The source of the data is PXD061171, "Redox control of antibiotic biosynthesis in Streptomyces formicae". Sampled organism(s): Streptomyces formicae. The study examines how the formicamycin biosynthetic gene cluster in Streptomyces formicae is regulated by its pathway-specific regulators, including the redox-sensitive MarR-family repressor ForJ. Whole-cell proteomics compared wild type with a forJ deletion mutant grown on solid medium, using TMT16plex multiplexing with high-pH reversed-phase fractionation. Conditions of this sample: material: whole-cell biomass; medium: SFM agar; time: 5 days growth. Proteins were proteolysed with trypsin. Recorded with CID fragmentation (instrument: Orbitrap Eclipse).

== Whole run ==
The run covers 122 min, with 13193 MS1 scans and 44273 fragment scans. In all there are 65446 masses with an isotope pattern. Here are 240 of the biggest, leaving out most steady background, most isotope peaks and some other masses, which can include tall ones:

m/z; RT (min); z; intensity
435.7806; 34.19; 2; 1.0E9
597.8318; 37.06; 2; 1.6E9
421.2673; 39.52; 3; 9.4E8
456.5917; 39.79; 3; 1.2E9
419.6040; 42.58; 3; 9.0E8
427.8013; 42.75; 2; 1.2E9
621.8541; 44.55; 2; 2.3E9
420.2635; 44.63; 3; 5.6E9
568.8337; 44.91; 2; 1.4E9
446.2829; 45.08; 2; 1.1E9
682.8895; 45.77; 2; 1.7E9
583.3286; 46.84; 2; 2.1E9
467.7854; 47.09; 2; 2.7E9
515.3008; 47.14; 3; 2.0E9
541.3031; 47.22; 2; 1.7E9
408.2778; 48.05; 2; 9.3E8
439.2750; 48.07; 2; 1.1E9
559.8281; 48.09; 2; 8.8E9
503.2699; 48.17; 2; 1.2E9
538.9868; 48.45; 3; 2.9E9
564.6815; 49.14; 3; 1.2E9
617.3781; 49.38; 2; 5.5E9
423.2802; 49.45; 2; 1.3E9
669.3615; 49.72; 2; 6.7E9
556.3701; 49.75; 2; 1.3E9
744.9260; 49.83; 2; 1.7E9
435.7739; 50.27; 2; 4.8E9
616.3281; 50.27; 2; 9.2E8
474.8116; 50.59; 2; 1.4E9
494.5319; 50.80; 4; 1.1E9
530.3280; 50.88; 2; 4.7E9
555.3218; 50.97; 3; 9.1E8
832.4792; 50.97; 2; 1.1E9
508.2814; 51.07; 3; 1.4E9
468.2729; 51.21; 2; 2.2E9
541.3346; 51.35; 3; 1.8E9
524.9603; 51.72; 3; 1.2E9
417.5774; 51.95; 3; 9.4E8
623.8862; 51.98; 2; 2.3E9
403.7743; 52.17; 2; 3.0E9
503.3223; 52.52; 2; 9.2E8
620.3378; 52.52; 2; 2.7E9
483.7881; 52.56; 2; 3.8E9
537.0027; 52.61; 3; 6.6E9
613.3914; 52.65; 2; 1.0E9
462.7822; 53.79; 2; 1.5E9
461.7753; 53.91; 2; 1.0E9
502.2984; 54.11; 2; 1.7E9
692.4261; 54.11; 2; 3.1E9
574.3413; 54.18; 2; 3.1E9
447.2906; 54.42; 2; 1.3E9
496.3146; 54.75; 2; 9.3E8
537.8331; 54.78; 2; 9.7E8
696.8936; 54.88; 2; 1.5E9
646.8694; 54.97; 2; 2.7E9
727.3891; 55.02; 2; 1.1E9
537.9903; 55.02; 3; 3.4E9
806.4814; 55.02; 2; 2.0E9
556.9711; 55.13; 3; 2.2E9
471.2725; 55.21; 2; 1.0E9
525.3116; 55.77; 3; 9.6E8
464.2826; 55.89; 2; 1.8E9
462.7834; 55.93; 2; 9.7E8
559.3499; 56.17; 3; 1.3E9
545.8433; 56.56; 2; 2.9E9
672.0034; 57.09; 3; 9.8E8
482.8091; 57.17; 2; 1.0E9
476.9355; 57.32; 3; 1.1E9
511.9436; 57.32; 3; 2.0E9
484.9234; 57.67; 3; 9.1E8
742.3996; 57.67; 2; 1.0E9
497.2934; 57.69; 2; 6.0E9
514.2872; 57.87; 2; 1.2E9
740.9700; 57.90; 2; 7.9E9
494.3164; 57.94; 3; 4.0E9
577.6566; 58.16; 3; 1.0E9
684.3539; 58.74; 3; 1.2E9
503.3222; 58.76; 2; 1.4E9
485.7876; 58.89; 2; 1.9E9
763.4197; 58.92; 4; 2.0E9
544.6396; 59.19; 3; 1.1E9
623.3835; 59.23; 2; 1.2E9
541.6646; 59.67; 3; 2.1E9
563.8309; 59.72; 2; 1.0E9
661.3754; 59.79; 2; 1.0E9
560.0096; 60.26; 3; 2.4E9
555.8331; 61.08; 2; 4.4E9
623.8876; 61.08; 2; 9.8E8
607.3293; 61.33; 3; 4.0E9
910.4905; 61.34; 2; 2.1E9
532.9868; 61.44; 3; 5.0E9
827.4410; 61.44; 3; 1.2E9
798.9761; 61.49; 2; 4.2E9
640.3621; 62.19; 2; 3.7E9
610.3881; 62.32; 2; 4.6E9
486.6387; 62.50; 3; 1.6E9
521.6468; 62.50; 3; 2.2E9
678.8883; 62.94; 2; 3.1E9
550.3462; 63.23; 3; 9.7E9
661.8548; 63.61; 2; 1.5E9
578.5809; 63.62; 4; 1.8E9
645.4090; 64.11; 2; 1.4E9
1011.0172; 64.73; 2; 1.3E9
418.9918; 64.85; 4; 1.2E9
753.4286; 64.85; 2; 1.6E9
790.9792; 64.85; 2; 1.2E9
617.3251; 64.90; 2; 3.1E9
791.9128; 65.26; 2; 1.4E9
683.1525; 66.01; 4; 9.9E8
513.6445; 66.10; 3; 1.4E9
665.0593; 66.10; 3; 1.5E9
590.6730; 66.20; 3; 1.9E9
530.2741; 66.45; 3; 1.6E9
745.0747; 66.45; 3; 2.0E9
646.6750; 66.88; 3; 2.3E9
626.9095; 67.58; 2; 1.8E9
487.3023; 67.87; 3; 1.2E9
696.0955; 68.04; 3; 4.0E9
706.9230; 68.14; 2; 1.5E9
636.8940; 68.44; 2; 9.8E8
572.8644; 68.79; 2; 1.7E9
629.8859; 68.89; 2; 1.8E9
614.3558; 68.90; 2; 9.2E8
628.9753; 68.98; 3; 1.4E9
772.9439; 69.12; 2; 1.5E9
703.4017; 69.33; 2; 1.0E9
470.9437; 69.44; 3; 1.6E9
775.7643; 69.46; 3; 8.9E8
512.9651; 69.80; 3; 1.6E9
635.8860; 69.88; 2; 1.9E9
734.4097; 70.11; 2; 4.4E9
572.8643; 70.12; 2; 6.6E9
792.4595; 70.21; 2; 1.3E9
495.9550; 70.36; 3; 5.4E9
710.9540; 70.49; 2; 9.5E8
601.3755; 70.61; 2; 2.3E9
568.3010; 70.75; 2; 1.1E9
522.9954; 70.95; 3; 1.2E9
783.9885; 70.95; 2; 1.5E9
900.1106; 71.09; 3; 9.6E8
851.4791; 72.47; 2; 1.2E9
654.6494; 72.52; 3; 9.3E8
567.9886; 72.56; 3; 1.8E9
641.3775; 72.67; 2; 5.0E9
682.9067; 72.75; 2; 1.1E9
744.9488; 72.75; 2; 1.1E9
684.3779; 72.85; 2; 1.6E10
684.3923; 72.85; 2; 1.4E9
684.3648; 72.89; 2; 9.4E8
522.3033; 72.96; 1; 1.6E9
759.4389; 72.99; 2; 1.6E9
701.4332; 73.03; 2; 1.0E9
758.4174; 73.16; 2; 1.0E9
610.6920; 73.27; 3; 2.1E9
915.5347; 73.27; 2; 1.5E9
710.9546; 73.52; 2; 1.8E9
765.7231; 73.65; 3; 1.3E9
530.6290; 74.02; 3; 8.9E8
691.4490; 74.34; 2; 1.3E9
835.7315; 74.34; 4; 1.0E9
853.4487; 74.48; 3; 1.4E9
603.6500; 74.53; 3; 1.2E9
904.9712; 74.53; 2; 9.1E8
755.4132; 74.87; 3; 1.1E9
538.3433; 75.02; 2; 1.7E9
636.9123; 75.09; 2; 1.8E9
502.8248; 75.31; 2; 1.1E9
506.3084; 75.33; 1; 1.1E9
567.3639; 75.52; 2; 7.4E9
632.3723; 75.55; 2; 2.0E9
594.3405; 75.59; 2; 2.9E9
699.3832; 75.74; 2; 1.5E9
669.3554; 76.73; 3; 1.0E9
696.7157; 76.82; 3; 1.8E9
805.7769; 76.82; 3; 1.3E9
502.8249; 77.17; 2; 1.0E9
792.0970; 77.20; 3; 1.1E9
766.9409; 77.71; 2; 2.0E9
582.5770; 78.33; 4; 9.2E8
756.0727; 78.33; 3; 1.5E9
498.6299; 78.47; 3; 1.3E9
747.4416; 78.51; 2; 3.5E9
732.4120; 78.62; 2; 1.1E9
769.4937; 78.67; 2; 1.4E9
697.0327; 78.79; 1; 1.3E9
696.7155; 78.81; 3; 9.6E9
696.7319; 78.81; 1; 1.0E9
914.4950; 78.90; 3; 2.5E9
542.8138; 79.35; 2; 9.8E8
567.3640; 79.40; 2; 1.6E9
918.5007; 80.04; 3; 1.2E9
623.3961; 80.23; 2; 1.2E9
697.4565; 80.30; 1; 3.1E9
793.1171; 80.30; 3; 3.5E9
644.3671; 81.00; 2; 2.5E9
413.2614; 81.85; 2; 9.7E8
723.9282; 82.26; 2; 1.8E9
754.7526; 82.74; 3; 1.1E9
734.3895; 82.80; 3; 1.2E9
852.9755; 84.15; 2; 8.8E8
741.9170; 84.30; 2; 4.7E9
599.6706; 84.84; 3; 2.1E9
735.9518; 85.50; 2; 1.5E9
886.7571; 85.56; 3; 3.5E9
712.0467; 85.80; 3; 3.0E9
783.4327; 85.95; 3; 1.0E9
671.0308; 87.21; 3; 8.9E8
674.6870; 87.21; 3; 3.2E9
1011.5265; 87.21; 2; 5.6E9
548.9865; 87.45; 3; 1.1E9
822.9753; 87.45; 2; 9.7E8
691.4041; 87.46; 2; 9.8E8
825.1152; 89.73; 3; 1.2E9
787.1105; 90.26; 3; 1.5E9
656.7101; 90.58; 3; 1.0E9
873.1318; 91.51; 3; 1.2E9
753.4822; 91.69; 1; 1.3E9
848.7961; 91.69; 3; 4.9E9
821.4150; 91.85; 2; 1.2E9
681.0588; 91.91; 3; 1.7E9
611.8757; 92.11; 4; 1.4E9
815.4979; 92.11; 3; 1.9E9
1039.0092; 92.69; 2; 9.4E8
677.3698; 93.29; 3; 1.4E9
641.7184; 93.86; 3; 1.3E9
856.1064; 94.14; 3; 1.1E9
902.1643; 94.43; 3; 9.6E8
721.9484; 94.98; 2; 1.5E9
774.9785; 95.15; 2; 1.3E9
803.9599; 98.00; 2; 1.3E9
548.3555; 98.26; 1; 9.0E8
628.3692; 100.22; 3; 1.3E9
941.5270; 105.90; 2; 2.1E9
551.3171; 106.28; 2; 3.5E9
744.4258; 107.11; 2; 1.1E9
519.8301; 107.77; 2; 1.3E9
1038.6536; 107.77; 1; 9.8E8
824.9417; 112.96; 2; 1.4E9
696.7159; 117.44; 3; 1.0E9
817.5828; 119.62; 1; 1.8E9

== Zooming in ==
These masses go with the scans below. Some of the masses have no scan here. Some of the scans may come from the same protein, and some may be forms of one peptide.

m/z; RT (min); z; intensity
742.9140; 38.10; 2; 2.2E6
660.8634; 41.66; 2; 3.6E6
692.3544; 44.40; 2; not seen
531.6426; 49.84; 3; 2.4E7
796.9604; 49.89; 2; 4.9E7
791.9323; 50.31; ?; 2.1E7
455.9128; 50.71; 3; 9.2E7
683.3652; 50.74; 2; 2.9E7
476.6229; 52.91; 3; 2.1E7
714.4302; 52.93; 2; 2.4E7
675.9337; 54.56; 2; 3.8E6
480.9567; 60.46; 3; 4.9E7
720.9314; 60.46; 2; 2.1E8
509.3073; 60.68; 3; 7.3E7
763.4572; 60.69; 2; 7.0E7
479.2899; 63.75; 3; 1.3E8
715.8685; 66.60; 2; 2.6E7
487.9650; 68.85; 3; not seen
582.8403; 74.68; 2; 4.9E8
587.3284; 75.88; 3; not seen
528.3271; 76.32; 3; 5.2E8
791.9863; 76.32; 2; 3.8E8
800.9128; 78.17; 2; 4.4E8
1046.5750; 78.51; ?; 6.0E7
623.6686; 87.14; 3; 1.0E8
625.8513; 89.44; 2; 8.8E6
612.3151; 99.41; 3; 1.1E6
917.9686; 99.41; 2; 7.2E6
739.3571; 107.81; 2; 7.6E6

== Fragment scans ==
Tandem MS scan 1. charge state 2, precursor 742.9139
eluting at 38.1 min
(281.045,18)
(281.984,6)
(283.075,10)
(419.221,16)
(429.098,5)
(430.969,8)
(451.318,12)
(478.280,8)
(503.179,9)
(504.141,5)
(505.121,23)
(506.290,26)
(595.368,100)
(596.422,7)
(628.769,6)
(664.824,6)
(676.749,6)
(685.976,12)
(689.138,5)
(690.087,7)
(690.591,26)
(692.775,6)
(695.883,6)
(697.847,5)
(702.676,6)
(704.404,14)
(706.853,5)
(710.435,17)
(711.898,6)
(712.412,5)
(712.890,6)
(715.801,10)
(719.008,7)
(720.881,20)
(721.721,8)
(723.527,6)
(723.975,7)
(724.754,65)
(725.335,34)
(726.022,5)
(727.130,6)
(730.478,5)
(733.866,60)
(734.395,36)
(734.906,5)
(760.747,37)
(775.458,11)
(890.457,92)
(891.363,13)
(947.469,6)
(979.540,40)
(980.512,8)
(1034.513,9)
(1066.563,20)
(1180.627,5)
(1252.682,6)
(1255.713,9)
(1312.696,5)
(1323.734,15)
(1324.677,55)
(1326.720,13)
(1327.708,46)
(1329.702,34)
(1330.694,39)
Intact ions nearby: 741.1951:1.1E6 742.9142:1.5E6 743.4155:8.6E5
Best match: (tmtpro)-NSPTADGSK(tmtpro) [99%]
Fragment annotation:
y3 595.368
b6 890.457
y7 979.540
p-NH3++ 734.395
b2 506.290
y8 1066.563
b4 704.404
y1 451.318
b8 1034.513
a2 478.280
b7 947.469
p-NH3++ isotope 734.906

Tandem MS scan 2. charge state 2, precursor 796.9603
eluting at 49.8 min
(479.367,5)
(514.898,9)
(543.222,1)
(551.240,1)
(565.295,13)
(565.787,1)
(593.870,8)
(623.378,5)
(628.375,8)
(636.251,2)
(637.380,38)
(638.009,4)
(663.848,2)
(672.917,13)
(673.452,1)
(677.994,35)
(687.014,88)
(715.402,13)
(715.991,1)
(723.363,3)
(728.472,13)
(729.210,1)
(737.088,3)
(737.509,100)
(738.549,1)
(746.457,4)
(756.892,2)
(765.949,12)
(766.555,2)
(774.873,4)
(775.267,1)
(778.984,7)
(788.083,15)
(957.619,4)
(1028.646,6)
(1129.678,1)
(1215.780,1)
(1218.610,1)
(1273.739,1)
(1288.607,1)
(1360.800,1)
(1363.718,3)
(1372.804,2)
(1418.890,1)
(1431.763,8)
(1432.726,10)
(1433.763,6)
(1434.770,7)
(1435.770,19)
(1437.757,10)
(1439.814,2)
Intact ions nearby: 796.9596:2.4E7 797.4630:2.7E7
Best match: (tmtpro)-K(tmtpro)GYATGSVTT [99%]
Fragment annotation:
b1 737.509
b7++ 637.380
y6 565.295
b6++ 593.870
b7-H2O++ 628.375
b4 1028.646
b3 957.619
a2 766.555
b8 1372.804
b7 1273.739
b5 1129.678

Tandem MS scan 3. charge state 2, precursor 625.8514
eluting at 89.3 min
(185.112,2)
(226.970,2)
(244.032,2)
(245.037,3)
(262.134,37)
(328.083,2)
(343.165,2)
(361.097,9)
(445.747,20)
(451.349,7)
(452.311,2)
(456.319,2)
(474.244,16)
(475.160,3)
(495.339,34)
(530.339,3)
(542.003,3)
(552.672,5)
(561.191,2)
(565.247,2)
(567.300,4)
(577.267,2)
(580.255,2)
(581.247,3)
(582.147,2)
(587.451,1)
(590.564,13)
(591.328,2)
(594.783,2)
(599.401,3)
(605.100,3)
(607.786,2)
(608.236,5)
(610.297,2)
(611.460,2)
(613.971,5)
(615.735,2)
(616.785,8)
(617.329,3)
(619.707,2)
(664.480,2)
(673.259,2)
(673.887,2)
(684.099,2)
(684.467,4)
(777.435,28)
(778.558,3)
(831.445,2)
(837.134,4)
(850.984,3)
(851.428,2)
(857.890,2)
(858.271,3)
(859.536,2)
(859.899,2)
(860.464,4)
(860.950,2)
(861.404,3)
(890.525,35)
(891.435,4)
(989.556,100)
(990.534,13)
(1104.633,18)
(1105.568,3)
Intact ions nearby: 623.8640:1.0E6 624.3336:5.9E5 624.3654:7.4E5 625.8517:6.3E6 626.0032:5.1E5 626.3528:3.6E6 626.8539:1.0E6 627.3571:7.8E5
Best match: (tmtpro)-DFPILVDQ [99%]
Fragment annotation:
b6 989.556
b5 890.525
b4 777.435
b7 1104.633
y4 474.244
b2 567.300
p-NH3++ 617.329
y3-H2O 343.165
y7 831.445

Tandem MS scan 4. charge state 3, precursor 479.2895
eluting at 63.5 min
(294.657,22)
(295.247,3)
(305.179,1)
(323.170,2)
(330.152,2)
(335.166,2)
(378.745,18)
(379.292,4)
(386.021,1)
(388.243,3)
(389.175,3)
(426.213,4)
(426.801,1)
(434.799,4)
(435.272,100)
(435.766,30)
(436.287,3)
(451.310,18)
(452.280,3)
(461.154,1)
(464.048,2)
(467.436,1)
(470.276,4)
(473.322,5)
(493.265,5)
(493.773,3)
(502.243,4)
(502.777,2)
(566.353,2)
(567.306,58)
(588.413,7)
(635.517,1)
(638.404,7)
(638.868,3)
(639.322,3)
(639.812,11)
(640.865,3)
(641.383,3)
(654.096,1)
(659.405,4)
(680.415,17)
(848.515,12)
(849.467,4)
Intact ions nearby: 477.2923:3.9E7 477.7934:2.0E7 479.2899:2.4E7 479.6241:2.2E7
Best match: (tmtpro)-FDLPAHK(tmtpro) [99%]
Fragment annotation:
y5++ 435.272
b2 567.306
y5++ isotope 435.766
y1 451.310
y4++ 378.745
b3 680.415
b5 848.515
b6++ 493.265
y3 659.405
b1 452.280
b6++ isotope 493.773

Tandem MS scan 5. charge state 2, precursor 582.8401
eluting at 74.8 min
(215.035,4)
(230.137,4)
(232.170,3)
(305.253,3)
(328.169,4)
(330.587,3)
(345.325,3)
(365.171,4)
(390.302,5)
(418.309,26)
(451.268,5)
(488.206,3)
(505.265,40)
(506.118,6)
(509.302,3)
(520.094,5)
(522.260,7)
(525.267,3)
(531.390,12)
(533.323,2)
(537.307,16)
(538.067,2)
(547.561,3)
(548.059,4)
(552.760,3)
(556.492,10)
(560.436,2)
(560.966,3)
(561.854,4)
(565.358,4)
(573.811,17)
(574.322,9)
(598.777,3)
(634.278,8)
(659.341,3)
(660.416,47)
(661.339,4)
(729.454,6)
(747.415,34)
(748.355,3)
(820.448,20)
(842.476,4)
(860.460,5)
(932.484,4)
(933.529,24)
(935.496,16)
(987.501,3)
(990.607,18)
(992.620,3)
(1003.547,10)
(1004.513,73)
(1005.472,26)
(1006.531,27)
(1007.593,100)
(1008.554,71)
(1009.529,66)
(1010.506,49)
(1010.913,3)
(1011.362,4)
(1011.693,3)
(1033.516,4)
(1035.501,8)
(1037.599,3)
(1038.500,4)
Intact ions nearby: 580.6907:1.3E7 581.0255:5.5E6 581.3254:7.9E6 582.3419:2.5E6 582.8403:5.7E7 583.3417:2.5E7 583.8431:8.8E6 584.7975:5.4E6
Best match: (tmtpro)-LLEC(cam)LGR [99%]
Fragment annotation:
b3 660.416
y4 505.265
b1 418.309
b5 933.529
b4 820.448
p-H2O++ 573.811
b2 531.390
p-NH3++ 574.322
y5 634.278
a1 390.302
y4-NH3 488.206

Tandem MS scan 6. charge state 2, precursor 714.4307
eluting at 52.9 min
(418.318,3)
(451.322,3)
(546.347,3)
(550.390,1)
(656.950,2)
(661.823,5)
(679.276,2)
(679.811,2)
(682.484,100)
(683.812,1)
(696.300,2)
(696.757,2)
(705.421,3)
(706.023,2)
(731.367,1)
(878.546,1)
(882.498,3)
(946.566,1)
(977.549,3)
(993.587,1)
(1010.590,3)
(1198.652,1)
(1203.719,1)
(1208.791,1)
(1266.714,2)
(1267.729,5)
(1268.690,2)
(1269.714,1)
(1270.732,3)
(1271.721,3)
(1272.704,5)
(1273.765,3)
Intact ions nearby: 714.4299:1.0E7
Best match: (tmtpro)-LQGGAM(ox)VK(tmtpro) [90%]
Fragment annotation:
y7 1010.590
y1 451.322
b2 546.347
y6 882.498
b7 977.549
p-H2O++ 705.421
y2 550.390
y7-CH4SO 946.566

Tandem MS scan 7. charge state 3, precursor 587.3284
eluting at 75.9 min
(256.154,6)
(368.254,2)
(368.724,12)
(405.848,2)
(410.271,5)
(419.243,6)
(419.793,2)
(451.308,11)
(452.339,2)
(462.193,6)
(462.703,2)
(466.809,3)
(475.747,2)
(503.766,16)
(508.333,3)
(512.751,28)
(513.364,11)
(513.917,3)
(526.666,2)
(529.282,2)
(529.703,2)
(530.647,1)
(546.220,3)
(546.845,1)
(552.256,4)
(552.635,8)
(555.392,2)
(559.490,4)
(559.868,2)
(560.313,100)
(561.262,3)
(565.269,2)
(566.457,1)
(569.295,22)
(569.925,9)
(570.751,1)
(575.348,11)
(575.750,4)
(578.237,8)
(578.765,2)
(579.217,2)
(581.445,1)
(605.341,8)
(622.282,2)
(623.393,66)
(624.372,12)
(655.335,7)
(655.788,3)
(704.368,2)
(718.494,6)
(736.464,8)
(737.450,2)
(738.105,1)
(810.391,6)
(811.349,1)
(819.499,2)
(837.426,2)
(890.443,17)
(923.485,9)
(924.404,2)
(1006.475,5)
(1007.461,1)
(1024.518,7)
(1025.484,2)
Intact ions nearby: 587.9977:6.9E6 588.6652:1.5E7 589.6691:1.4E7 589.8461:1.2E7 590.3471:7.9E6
Best match: (tmtpro)-DEGGFLTIN(deam)GK(tmtpro) [90%]
Fragment annotation:
y3 623.393
y4++ 368.724
y1 451.308
b6 923.485
y4 736.464
b7 1024.518
y5++ 419.243
b5 810.391
b7-H2O 1006.475
y2 508.333
y6-H2O++ 466.809
y5-H2O 819.499

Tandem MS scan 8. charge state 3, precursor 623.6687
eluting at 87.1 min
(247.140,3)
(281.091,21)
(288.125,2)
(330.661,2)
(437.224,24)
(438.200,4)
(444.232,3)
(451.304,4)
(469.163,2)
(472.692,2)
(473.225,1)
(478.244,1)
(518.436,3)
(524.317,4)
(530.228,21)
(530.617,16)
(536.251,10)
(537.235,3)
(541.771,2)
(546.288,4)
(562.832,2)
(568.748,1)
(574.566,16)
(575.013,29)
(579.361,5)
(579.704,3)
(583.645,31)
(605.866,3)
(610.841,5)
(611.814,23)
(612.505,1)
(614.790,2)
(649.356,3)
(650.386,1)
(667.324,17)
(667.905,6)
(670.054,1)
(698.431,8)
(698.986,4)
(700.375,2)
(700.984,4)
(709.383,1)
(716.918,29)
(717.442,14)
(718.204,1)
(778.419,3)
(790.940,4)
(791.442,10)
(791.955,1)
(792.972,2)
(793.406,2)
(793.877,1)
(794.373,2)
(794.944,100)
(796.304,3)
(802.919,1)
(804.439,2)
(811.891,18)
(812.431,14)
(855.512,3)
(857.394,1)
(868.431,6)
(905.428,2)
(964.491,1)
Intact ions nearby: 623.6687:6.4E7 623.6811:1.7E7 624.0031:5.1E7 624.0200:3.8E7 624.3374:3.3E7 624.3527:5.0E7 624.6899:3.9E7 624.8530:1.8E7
Best match: (tmtpro)-LIDASTGEELVRFD [75%]
Fragment annotation:
b12++ 794.944
y3 437.224
b4 717.442
y5 649.356
y6 778.419
internal TGE 288.125
y8 964.491

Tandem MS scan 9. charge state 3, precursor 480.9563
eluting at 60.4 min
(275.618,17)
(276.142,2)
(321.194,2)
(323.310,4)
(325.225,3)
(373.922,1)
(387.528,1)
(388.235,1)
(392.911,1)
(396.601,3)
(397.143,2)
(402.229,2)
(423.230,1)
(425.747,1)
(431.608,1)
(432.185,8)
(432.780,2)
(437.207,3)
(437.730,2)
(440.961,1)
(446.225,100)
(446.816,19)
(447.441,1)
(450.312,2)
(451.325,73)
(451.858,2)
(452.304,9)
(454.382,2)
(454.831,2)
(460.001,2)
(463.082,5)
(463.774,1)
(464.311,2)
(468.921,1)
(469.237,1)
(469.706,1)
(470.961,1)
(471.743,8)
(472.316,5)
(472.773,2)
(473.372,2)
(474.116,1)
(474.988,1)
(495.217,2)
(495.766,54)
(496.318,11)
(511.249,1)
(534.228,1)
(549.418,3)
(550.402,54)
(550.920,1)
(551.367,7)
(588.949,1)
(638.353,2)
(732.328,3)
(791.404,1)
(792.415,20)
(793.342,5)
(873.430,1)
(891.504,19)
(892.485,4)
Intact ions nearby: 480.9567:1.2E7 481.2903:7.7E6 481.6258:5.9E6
Best match: (tmtpro)-SLDGDVVK(tmtpro) [90%]
Fragment annotation:
y1 451.325
y2 550.402
b5 792.415
b6 891.504
y3++ 325.225
b6-H2O 873.430

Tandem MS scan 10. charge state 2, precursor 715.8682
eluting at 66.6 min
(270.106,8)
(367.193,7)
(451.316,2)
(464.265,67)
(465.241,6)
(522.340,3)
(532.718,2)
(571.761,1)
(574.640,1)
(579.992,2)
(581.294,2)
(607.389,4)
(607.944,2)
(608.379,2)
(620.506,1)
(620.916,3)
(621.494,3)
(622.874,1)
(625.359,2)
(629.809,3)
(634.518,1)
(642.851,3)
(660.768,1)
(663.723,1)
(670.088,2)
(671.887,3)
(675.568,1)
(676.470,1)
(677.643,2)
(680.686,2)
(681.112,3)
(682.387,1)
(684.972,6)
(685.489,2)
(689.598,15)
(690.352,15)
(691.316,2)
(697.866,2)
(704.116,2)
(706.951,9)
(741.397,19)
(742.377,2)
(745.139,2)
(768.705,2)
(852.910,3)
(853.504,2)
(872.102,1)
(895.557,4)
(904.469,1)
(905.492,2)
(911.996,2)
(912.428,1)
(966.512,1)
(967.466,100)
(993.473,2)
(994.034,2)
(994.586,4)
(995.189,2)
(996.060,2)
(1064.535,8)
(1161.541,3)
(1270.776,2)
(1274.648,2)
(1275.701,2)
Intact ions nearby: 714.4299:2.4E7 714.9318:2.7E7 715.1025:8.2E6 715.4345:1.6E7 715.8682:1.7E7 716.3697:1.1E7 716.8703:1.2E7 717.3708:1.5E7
Best match: none found

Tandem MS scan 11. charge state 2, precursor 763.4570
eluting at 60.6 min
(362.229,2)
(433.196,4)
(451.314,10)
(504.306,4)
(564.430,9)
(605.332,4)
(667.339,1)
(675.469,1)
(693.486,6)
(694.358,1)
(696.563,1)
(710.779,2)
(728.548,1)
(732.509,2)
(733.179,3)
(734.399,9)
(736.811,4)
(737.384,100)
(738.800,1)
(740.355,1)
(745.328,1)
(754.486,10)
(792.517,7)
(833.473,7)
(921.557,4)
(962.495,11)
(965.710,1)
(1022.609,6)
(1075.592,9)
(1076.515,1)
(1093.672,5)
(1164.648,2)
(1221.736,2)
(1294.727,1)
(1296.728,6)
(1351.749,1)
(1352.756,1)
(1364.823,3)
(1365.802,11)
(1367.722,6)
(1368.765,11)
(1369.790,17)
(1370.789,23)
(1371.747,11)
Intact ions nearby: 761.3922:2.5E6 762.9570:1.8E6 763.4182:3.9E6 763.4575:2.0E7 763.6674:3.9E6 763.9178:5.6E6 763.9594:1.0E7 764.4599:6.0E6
Best match: (tmtpro)-GAATEVELK(tmtpro) [99%]
Fragment annotation:
b7 962.495
y1 451.314
b8 1075.592
b5 734.399
b6 833.473
y4 792.517
y6 1022.609
y7 1093.672
y5 921.557
b3 504.306
b1 362.229
y8 1164.648

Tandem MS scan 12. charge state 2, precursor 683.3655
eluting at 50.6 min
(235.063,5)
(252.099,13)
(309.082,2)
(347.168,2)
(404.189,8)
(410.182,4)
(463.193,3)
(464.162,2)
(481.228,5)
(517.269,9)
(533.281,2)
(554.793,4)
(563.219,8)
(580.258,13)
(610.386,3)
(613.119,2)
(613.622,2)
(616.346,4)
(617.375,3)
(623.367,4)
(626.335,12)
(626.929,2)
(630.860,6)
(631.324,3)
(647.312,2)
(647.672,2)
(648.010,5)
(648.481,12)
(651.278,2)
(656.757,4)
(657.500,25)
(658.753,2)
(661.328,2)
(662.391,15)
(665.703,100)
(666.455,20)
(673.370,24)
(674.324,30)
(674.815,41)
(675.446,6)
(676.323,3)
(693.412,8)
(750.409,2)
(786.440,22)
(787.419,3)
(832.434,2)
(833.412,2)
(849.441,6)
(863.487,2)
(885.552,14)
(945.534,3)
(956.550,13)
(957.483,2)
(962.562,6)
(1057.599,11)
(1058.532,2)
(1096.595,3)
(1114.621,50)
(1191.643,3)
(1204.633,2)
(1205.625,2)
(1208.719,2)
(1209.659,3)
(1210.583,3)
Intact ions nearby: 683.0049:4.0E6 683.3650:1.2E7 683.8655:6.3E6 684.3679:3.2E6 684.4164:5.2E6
Best match: NHGTAVIGVIGGDR [99%]
Fragment annotation:
y12 1114.621
y7 673.370
y8 786.440
y10 956.550
y13++ 626.335
y11 1057.599
y5 517.269
y4 404.189
b9 849.441
b10 962.562
b5 481.228
y6 616.346
b4 410.182
b13 1191.643
b10-NH3 945.534
b5-H2O 463.193
y12-H2O 1096.595
b7-NH3 676.323
y3 347.168
b12-H2O 1058.532
b8 750.409
b9-NH3 832.434

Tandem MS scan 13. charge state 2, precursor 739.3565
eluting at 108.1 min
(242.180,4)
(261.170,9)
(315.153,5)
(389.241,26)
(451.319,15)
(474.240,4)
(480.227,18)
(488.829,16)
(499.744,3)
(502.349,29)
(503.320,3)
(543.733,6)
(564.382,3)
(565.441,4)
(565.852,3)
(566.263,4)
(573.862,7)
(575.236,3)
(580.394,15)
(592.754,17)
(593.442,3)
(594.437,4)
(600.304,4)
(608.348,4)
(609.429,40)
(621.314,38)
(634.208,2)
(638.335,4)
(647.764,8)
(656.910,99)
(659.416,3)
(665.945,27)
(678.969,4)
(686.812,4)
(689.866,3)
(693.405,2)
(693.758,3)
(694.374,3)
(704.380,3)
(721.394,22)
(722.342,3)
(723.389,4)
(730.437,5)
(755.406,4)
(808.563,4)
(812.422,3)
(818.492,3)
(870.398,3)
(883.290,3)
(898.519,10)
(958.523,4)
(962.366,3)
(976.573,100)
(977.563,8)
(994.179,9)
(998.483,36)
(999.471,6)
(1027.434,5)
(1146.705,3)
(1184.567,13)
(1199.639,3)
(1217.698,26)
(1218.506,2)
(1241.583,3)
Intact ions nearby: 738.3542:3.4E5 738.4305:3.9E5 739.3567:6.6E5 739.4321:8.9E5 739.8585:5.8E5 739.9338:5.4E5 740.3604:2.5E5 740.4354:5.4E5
Best match: (tmtpro)-DSTFGWWGAF [90%]
Fragment annotation:
b6 998.483
y4 480.227
b7 1184.567
b6 isotope 999.471
b4 755.406
b3 608.348
b5 812.422
b8 1241.583
y7 870.398

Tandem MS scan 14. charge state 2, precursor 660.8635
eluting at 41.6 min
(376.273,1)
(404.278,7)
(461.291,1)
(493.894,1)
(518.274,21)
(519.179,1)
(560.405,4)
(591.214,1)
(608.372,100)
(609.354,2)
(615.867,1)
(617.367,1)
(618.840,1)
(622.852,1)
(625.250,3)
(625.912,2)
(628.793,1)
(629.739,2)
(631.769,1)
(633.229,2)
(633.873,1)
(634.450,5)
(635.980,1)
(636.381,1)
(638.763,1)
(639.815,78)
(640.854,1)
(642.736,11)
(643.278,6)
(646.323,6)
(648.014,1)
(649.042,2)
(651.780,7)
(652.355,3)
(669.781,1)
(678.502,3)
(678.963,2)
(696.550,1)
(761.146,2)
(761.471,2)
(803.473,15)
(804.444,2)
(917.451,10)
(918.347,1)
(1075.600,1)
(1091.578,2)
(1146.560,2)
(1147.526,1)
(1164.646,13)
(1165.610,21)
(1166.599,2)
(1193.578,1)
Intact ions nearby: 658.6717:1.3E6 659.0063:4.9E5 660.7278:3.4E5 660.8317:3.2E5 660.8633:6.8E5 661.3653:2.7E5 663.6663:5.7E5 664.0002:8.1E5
Best match: (tmtpro)-VGVGADGSGAAR [70%]
Fragment annotation:
y6 518.274
b6 803.473
y11 917.451
b1 404.278
p-NH3++ 652.355
a1 376.273
b10 1075.600
b2 461.291

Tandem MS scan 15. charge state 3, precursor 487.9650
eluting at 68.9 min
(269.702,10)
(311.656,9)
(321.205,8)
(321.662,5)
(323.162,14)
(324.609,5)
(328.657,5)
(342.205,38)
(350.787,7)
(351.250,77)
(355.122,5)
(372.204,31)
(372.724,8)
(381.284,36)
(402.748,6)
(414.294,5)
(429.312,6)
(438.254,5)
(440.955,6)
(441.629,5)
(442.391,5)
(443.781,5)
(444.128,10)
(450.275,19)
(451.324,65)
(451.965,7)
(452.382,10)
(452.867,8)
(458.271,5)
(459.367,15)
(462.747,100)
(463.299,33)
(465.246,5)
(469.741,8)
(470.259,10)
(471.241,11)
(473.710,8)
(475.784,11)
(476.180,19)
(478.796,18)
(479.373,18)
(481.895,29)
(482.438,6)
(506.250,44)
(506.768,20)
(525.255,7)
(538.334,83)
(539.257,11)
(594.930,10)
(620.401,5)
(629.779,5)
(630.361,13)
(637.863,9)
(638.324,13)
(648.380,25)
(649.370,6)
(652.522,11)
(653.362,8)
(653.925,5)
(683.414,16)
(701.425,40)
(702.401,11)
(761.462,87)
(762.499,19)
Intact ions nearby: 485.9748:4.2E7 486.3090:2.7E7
Best match: (tmtpro)-IETIYSK(tmtpro) [99%]
Fragment annotation:
b4 761.462
y2 538.334
y1 451.324
y3 701.425
y3-H2O++ 342.205
b3 648.380
y3-H2O 683.414
b3-H2O 630.361
a3 620.401
y5++ 458.271

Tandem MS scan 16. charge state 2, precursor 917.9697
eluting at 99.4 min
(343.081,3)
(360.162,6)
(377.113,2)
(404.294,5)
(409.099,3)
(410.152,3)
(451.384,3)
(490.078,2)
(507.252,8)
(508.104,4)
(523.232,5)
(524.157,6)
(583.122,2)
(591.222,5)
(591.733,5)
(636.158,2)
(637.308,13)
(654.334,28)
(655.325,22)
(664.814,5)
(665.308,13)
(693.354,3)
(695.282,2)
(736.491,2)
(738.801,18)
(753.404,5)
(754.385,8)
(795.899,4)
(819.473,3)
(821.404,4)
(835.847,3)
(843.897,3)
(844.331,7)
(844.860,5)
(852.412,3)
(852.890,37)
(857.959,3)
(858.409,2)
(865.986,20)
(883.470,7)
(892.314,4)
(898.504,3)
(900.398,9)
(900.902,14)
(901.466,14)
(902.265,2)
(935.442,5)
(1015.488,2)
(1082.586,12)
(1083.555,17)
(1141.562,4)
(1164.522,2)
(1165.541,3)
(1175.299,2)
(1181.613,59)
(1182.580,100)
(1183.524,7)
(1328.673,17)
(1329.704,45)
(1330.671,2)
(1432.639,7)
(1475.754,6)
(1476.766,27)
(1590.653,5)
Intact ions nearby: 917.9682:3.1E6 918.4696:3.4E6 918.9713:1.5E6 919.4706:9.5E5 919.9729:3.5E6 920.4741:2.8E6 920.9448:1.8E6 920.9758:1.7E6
Best match: (tmtpro)-VSSDQNFVFFNNL [99%]
Fragment annotation:
b8 1181.613
y5 654.334
b9 1328.673
y5-NH3 637.308
b7 1082.586
y4 507.252
y7-NH3 883.470
b10 1475.754
internal FFNN 523.232
b1 404.294
y6 753.404
b6 935.442
b5 821.404
b4 693.354

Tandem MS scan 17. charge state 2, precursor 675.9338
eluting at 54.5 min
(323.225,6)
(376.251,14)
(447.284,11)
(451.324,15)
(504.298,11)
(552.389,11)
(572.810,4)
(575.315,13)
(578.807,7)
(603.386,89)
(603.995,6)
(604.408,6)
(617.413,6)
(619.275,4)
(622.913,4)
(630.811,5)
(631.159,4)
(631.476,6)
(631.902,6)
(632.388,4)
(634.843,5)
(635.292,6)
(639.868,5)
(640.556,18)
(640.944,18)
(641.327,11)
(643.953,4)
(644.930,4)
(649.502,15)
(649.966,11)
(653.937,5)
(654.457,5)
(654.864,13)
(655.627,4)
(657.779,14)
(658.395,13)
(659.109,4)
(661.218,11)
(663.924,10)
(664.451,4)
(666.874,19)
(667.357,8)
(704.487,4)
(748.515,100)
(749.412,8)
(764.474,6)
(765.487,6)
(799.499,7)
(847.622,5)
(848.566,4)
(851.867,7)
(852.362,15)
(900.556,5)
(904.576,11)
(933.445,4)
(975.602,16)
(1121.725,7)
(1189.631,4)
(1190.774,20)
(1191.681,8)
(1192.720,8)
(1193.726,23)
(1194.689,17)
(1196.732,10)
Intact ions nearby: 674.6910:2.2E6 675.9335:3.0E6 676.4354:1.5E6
Best match: (tmtpro)-AAGVPVTK(tmtpro) [99%]
Fragment annotation:
y4 748.515
b4 603.386
y7 975.602
y1 451.324
b1 376.251
y2 552.389
y6 904.576
b3 504.298
b2 447.284
b6 799.499
b7 900.556

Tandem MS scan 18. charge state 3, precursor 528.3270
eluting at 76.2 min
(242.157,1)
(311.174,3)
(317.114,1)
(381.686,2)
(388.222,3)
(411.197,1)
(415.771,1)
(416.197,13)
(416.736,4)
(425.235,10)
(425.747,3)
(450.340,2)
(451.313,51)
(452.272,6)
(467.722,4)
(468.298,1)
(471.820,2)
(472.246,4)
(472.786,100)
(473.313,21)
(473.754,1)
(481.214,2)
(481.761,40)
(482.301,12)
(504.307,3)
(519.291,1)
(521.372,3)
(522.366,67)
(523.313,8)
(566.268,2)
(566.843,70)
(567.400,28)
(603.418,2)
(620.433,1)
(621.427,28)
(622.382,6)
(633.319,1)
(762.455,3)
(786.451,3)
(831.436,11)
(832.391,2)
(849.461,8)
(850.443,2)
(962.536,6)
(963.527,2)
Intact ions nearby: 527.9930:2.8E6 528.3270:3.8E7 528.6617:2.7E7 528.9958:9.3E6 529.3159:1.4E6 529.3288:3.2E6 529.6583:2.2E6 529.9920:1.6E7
Best match: (tmtpro)-NTLESLVAK(tmtpro) [99%]
Fragment annotation:
y2 522.366
y1 451.313
y3 621.427
b5-H2O 831.436
b5 849.461
y7-H2O++ 523.313
b6 962.536
b4 762.455
b6 isotope 963.527
y3-H2O 603.418

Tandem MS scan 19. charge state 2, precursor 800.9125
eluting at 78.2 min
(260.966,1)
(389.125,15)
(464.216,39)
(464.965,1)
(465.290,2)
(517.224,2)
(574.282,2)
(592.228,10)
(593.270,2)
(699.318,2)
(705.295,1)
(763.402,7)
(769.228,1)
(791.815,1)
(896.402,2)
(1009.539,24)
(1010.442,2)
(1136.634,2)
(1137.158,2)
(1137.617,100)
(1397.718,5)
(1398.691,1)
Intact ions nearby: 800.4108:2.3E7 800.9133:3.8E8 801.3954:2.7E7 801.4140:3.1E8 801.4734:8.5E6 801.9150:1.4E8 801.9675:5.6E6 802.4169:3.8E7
Best match: (tmtpro)-ALDEYIQPYQG [55%]
Fragment annotation:
b7 1137.617
y4 464.216
b6 1009.539
b9 1397.718

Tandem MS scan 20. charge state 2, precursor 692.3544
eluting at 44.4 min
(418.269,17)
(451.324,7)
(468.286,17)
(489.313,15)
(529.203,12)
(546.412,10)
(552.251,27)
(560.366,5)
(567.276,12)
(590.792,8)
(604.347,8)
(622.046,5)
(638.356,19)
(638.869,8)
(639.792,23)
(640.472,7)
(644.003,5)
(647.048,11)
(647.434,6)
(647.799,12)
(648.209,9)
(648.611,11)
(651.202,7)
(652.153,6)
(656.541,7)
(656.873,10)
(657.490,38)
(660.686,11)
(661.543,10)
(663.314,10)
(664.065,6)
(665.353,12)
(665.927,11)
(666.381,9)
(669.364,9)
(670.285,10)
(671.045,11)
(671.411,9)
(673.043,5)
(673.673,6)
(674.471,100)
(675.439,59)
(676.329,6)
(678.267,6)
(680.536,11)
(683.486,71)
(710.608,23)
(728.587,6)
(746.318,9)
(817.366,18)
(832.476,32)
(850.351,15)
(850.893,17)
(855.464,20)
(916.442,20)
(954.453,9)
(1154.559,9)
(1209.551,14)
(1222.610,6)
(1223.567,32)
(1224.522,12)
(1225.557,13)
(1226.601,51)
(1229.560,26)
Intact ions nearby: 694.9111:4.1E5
Best match: (tmtpro)-YVAGC(cam)PGAER [90%]
Fragment annotation:
y9 916.442
b5 855.464
y8 817.366
b1 468.286
b9 1209.551
y7 746.318

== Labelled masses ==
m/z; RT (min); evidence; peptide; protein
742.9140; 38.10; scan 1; (tmtpro)-NSPTADGSK(tmtpro); Neutral metalloproteinase (A0A291Q2C1)
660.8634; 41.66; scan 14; (tmtpro)-VGVGADGSGAAR (uncertain); Monooxygenase (A0A291QJQ1), if the peptide is right
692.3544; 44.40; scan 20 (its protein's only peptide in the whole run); (tmtpro)-YVAGC(cam)PGAER; Putative membrane protein (A0A291QHM1) (rests on one peptide)
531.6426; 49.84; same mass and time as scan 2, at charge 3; (tmtpro)-K(tmtpro)GYATGSVTT; Alkaline phosphatase (A0A291QCJ4)
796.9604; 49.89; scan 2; (tmtpro)-K(tmtpro)GYATGSVTT; Alkaline phosphatase (A0A291QCJ4)
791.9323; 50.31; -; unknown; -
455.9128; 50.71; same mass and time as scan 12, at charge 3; NHGTAVIGVIGGDR; Putative serine protease (A0A291Q463)
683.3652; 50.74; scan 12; NHGTAVIGVIGGDR; Putative serine protease (A0A291Q463)
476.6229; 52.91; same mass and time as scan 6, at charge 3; (tmtpro)-LQGGAM(ox)VK(tmtpro); L-arabinose-binding periplasmic protein AraF (A0A291QHL6)
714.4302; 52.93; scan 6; (tmtpro)-LQGGAM(ox)VK(tmtpro); L-arabinose-binding periplasmic protein AraF (A0A291QHL6)
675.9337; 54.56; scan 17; (tmtpro)-AAGVPVTK(tmtpro); purH
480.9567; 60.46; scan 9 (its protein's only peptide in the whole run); (tmtpro)-SLDGDVVK(tmtpro); Putative iron binding protein from the HesB_IscA_SufA family (A0A291Q6U9) (rests on one peptide)
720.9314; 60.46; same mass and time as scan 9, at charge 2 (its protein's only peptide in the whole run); (tmtpro)-SLDGDVVK(tmtpro); Putative iron binding protein from the HesB_IscA_SufA family (A0A291Q6U9) (rests on one peptide)
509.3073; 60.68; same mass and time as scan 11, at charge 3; (tmtpro)-GAATEVELK(tmtpro); groEL
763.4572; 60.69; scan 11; (tmtpro)-GAATEVELK(tmtpro); groEL
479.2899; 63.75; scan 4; (tmtpro)-FDLPAHK(tmtpro); N-acetylneuraminate synthase (A0A291QES1)
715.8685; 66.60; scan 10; unknown; -
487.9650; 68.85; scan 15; (tmtpro)-IETIYSK(tmtpro); assimilatory sulfite reductase (ferredoxin) (A0ABY3WN98)
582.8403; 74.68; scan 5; (tmtpro)-LLEC(cam)LGR; Ribonuclease E (A0A291Q8D8)
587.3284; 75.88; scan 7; (tmtpro)-DEGGFLTIN(deam)GK(tmtpro); Lipoprotein (A0A291QFC6)
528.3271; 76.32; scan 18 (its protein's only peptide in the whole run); (tmtpro)-NTLESLVAK(tmtpro); Regulatory protein (A0A291Q2E2) (rests on one peptide)
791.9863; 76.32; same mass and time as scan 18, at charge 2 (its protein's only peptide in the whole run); (tmtpro)-NTLESLVAK(tmtpro); Regulatory protein (A0A291Q2E2) (rests on one peptide)
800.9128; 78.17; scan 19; (tmtpro)-ALDEYIQPYQG (uncertain); Polyketide cyclase (A0A291QJJ2), if the peptide is right
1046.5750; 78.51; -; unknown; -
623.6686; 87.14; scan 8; (tmtpro)-LIDASTGEELVRFD (uncertain); Tellurium resistance protein TerD (A0A291Q5E9), if the peptide is right
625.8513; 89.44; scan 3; (tmtpro)-DFPILVDQ; Formaldehyde dehydrogenase MscR, NAD/mycothiol-dependent / S-nitrosomycothiol reductase MscR (A0A291Q3T2)
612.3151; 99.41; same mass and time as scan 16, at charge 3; (tmtpro)-VSSDQNFVFFNNL; Tellurium resistance protein TerD (A0A291Q782)
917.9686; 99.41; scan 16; (tmtpro)-VSSDQNFVFFNNL; Tellurium resistance protein TerD (A0A291Q782)
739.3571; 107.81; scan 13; (tmtpro)-DSTFGWWGAF; Forsythia cell detaching factor protein (A0A291QJY9)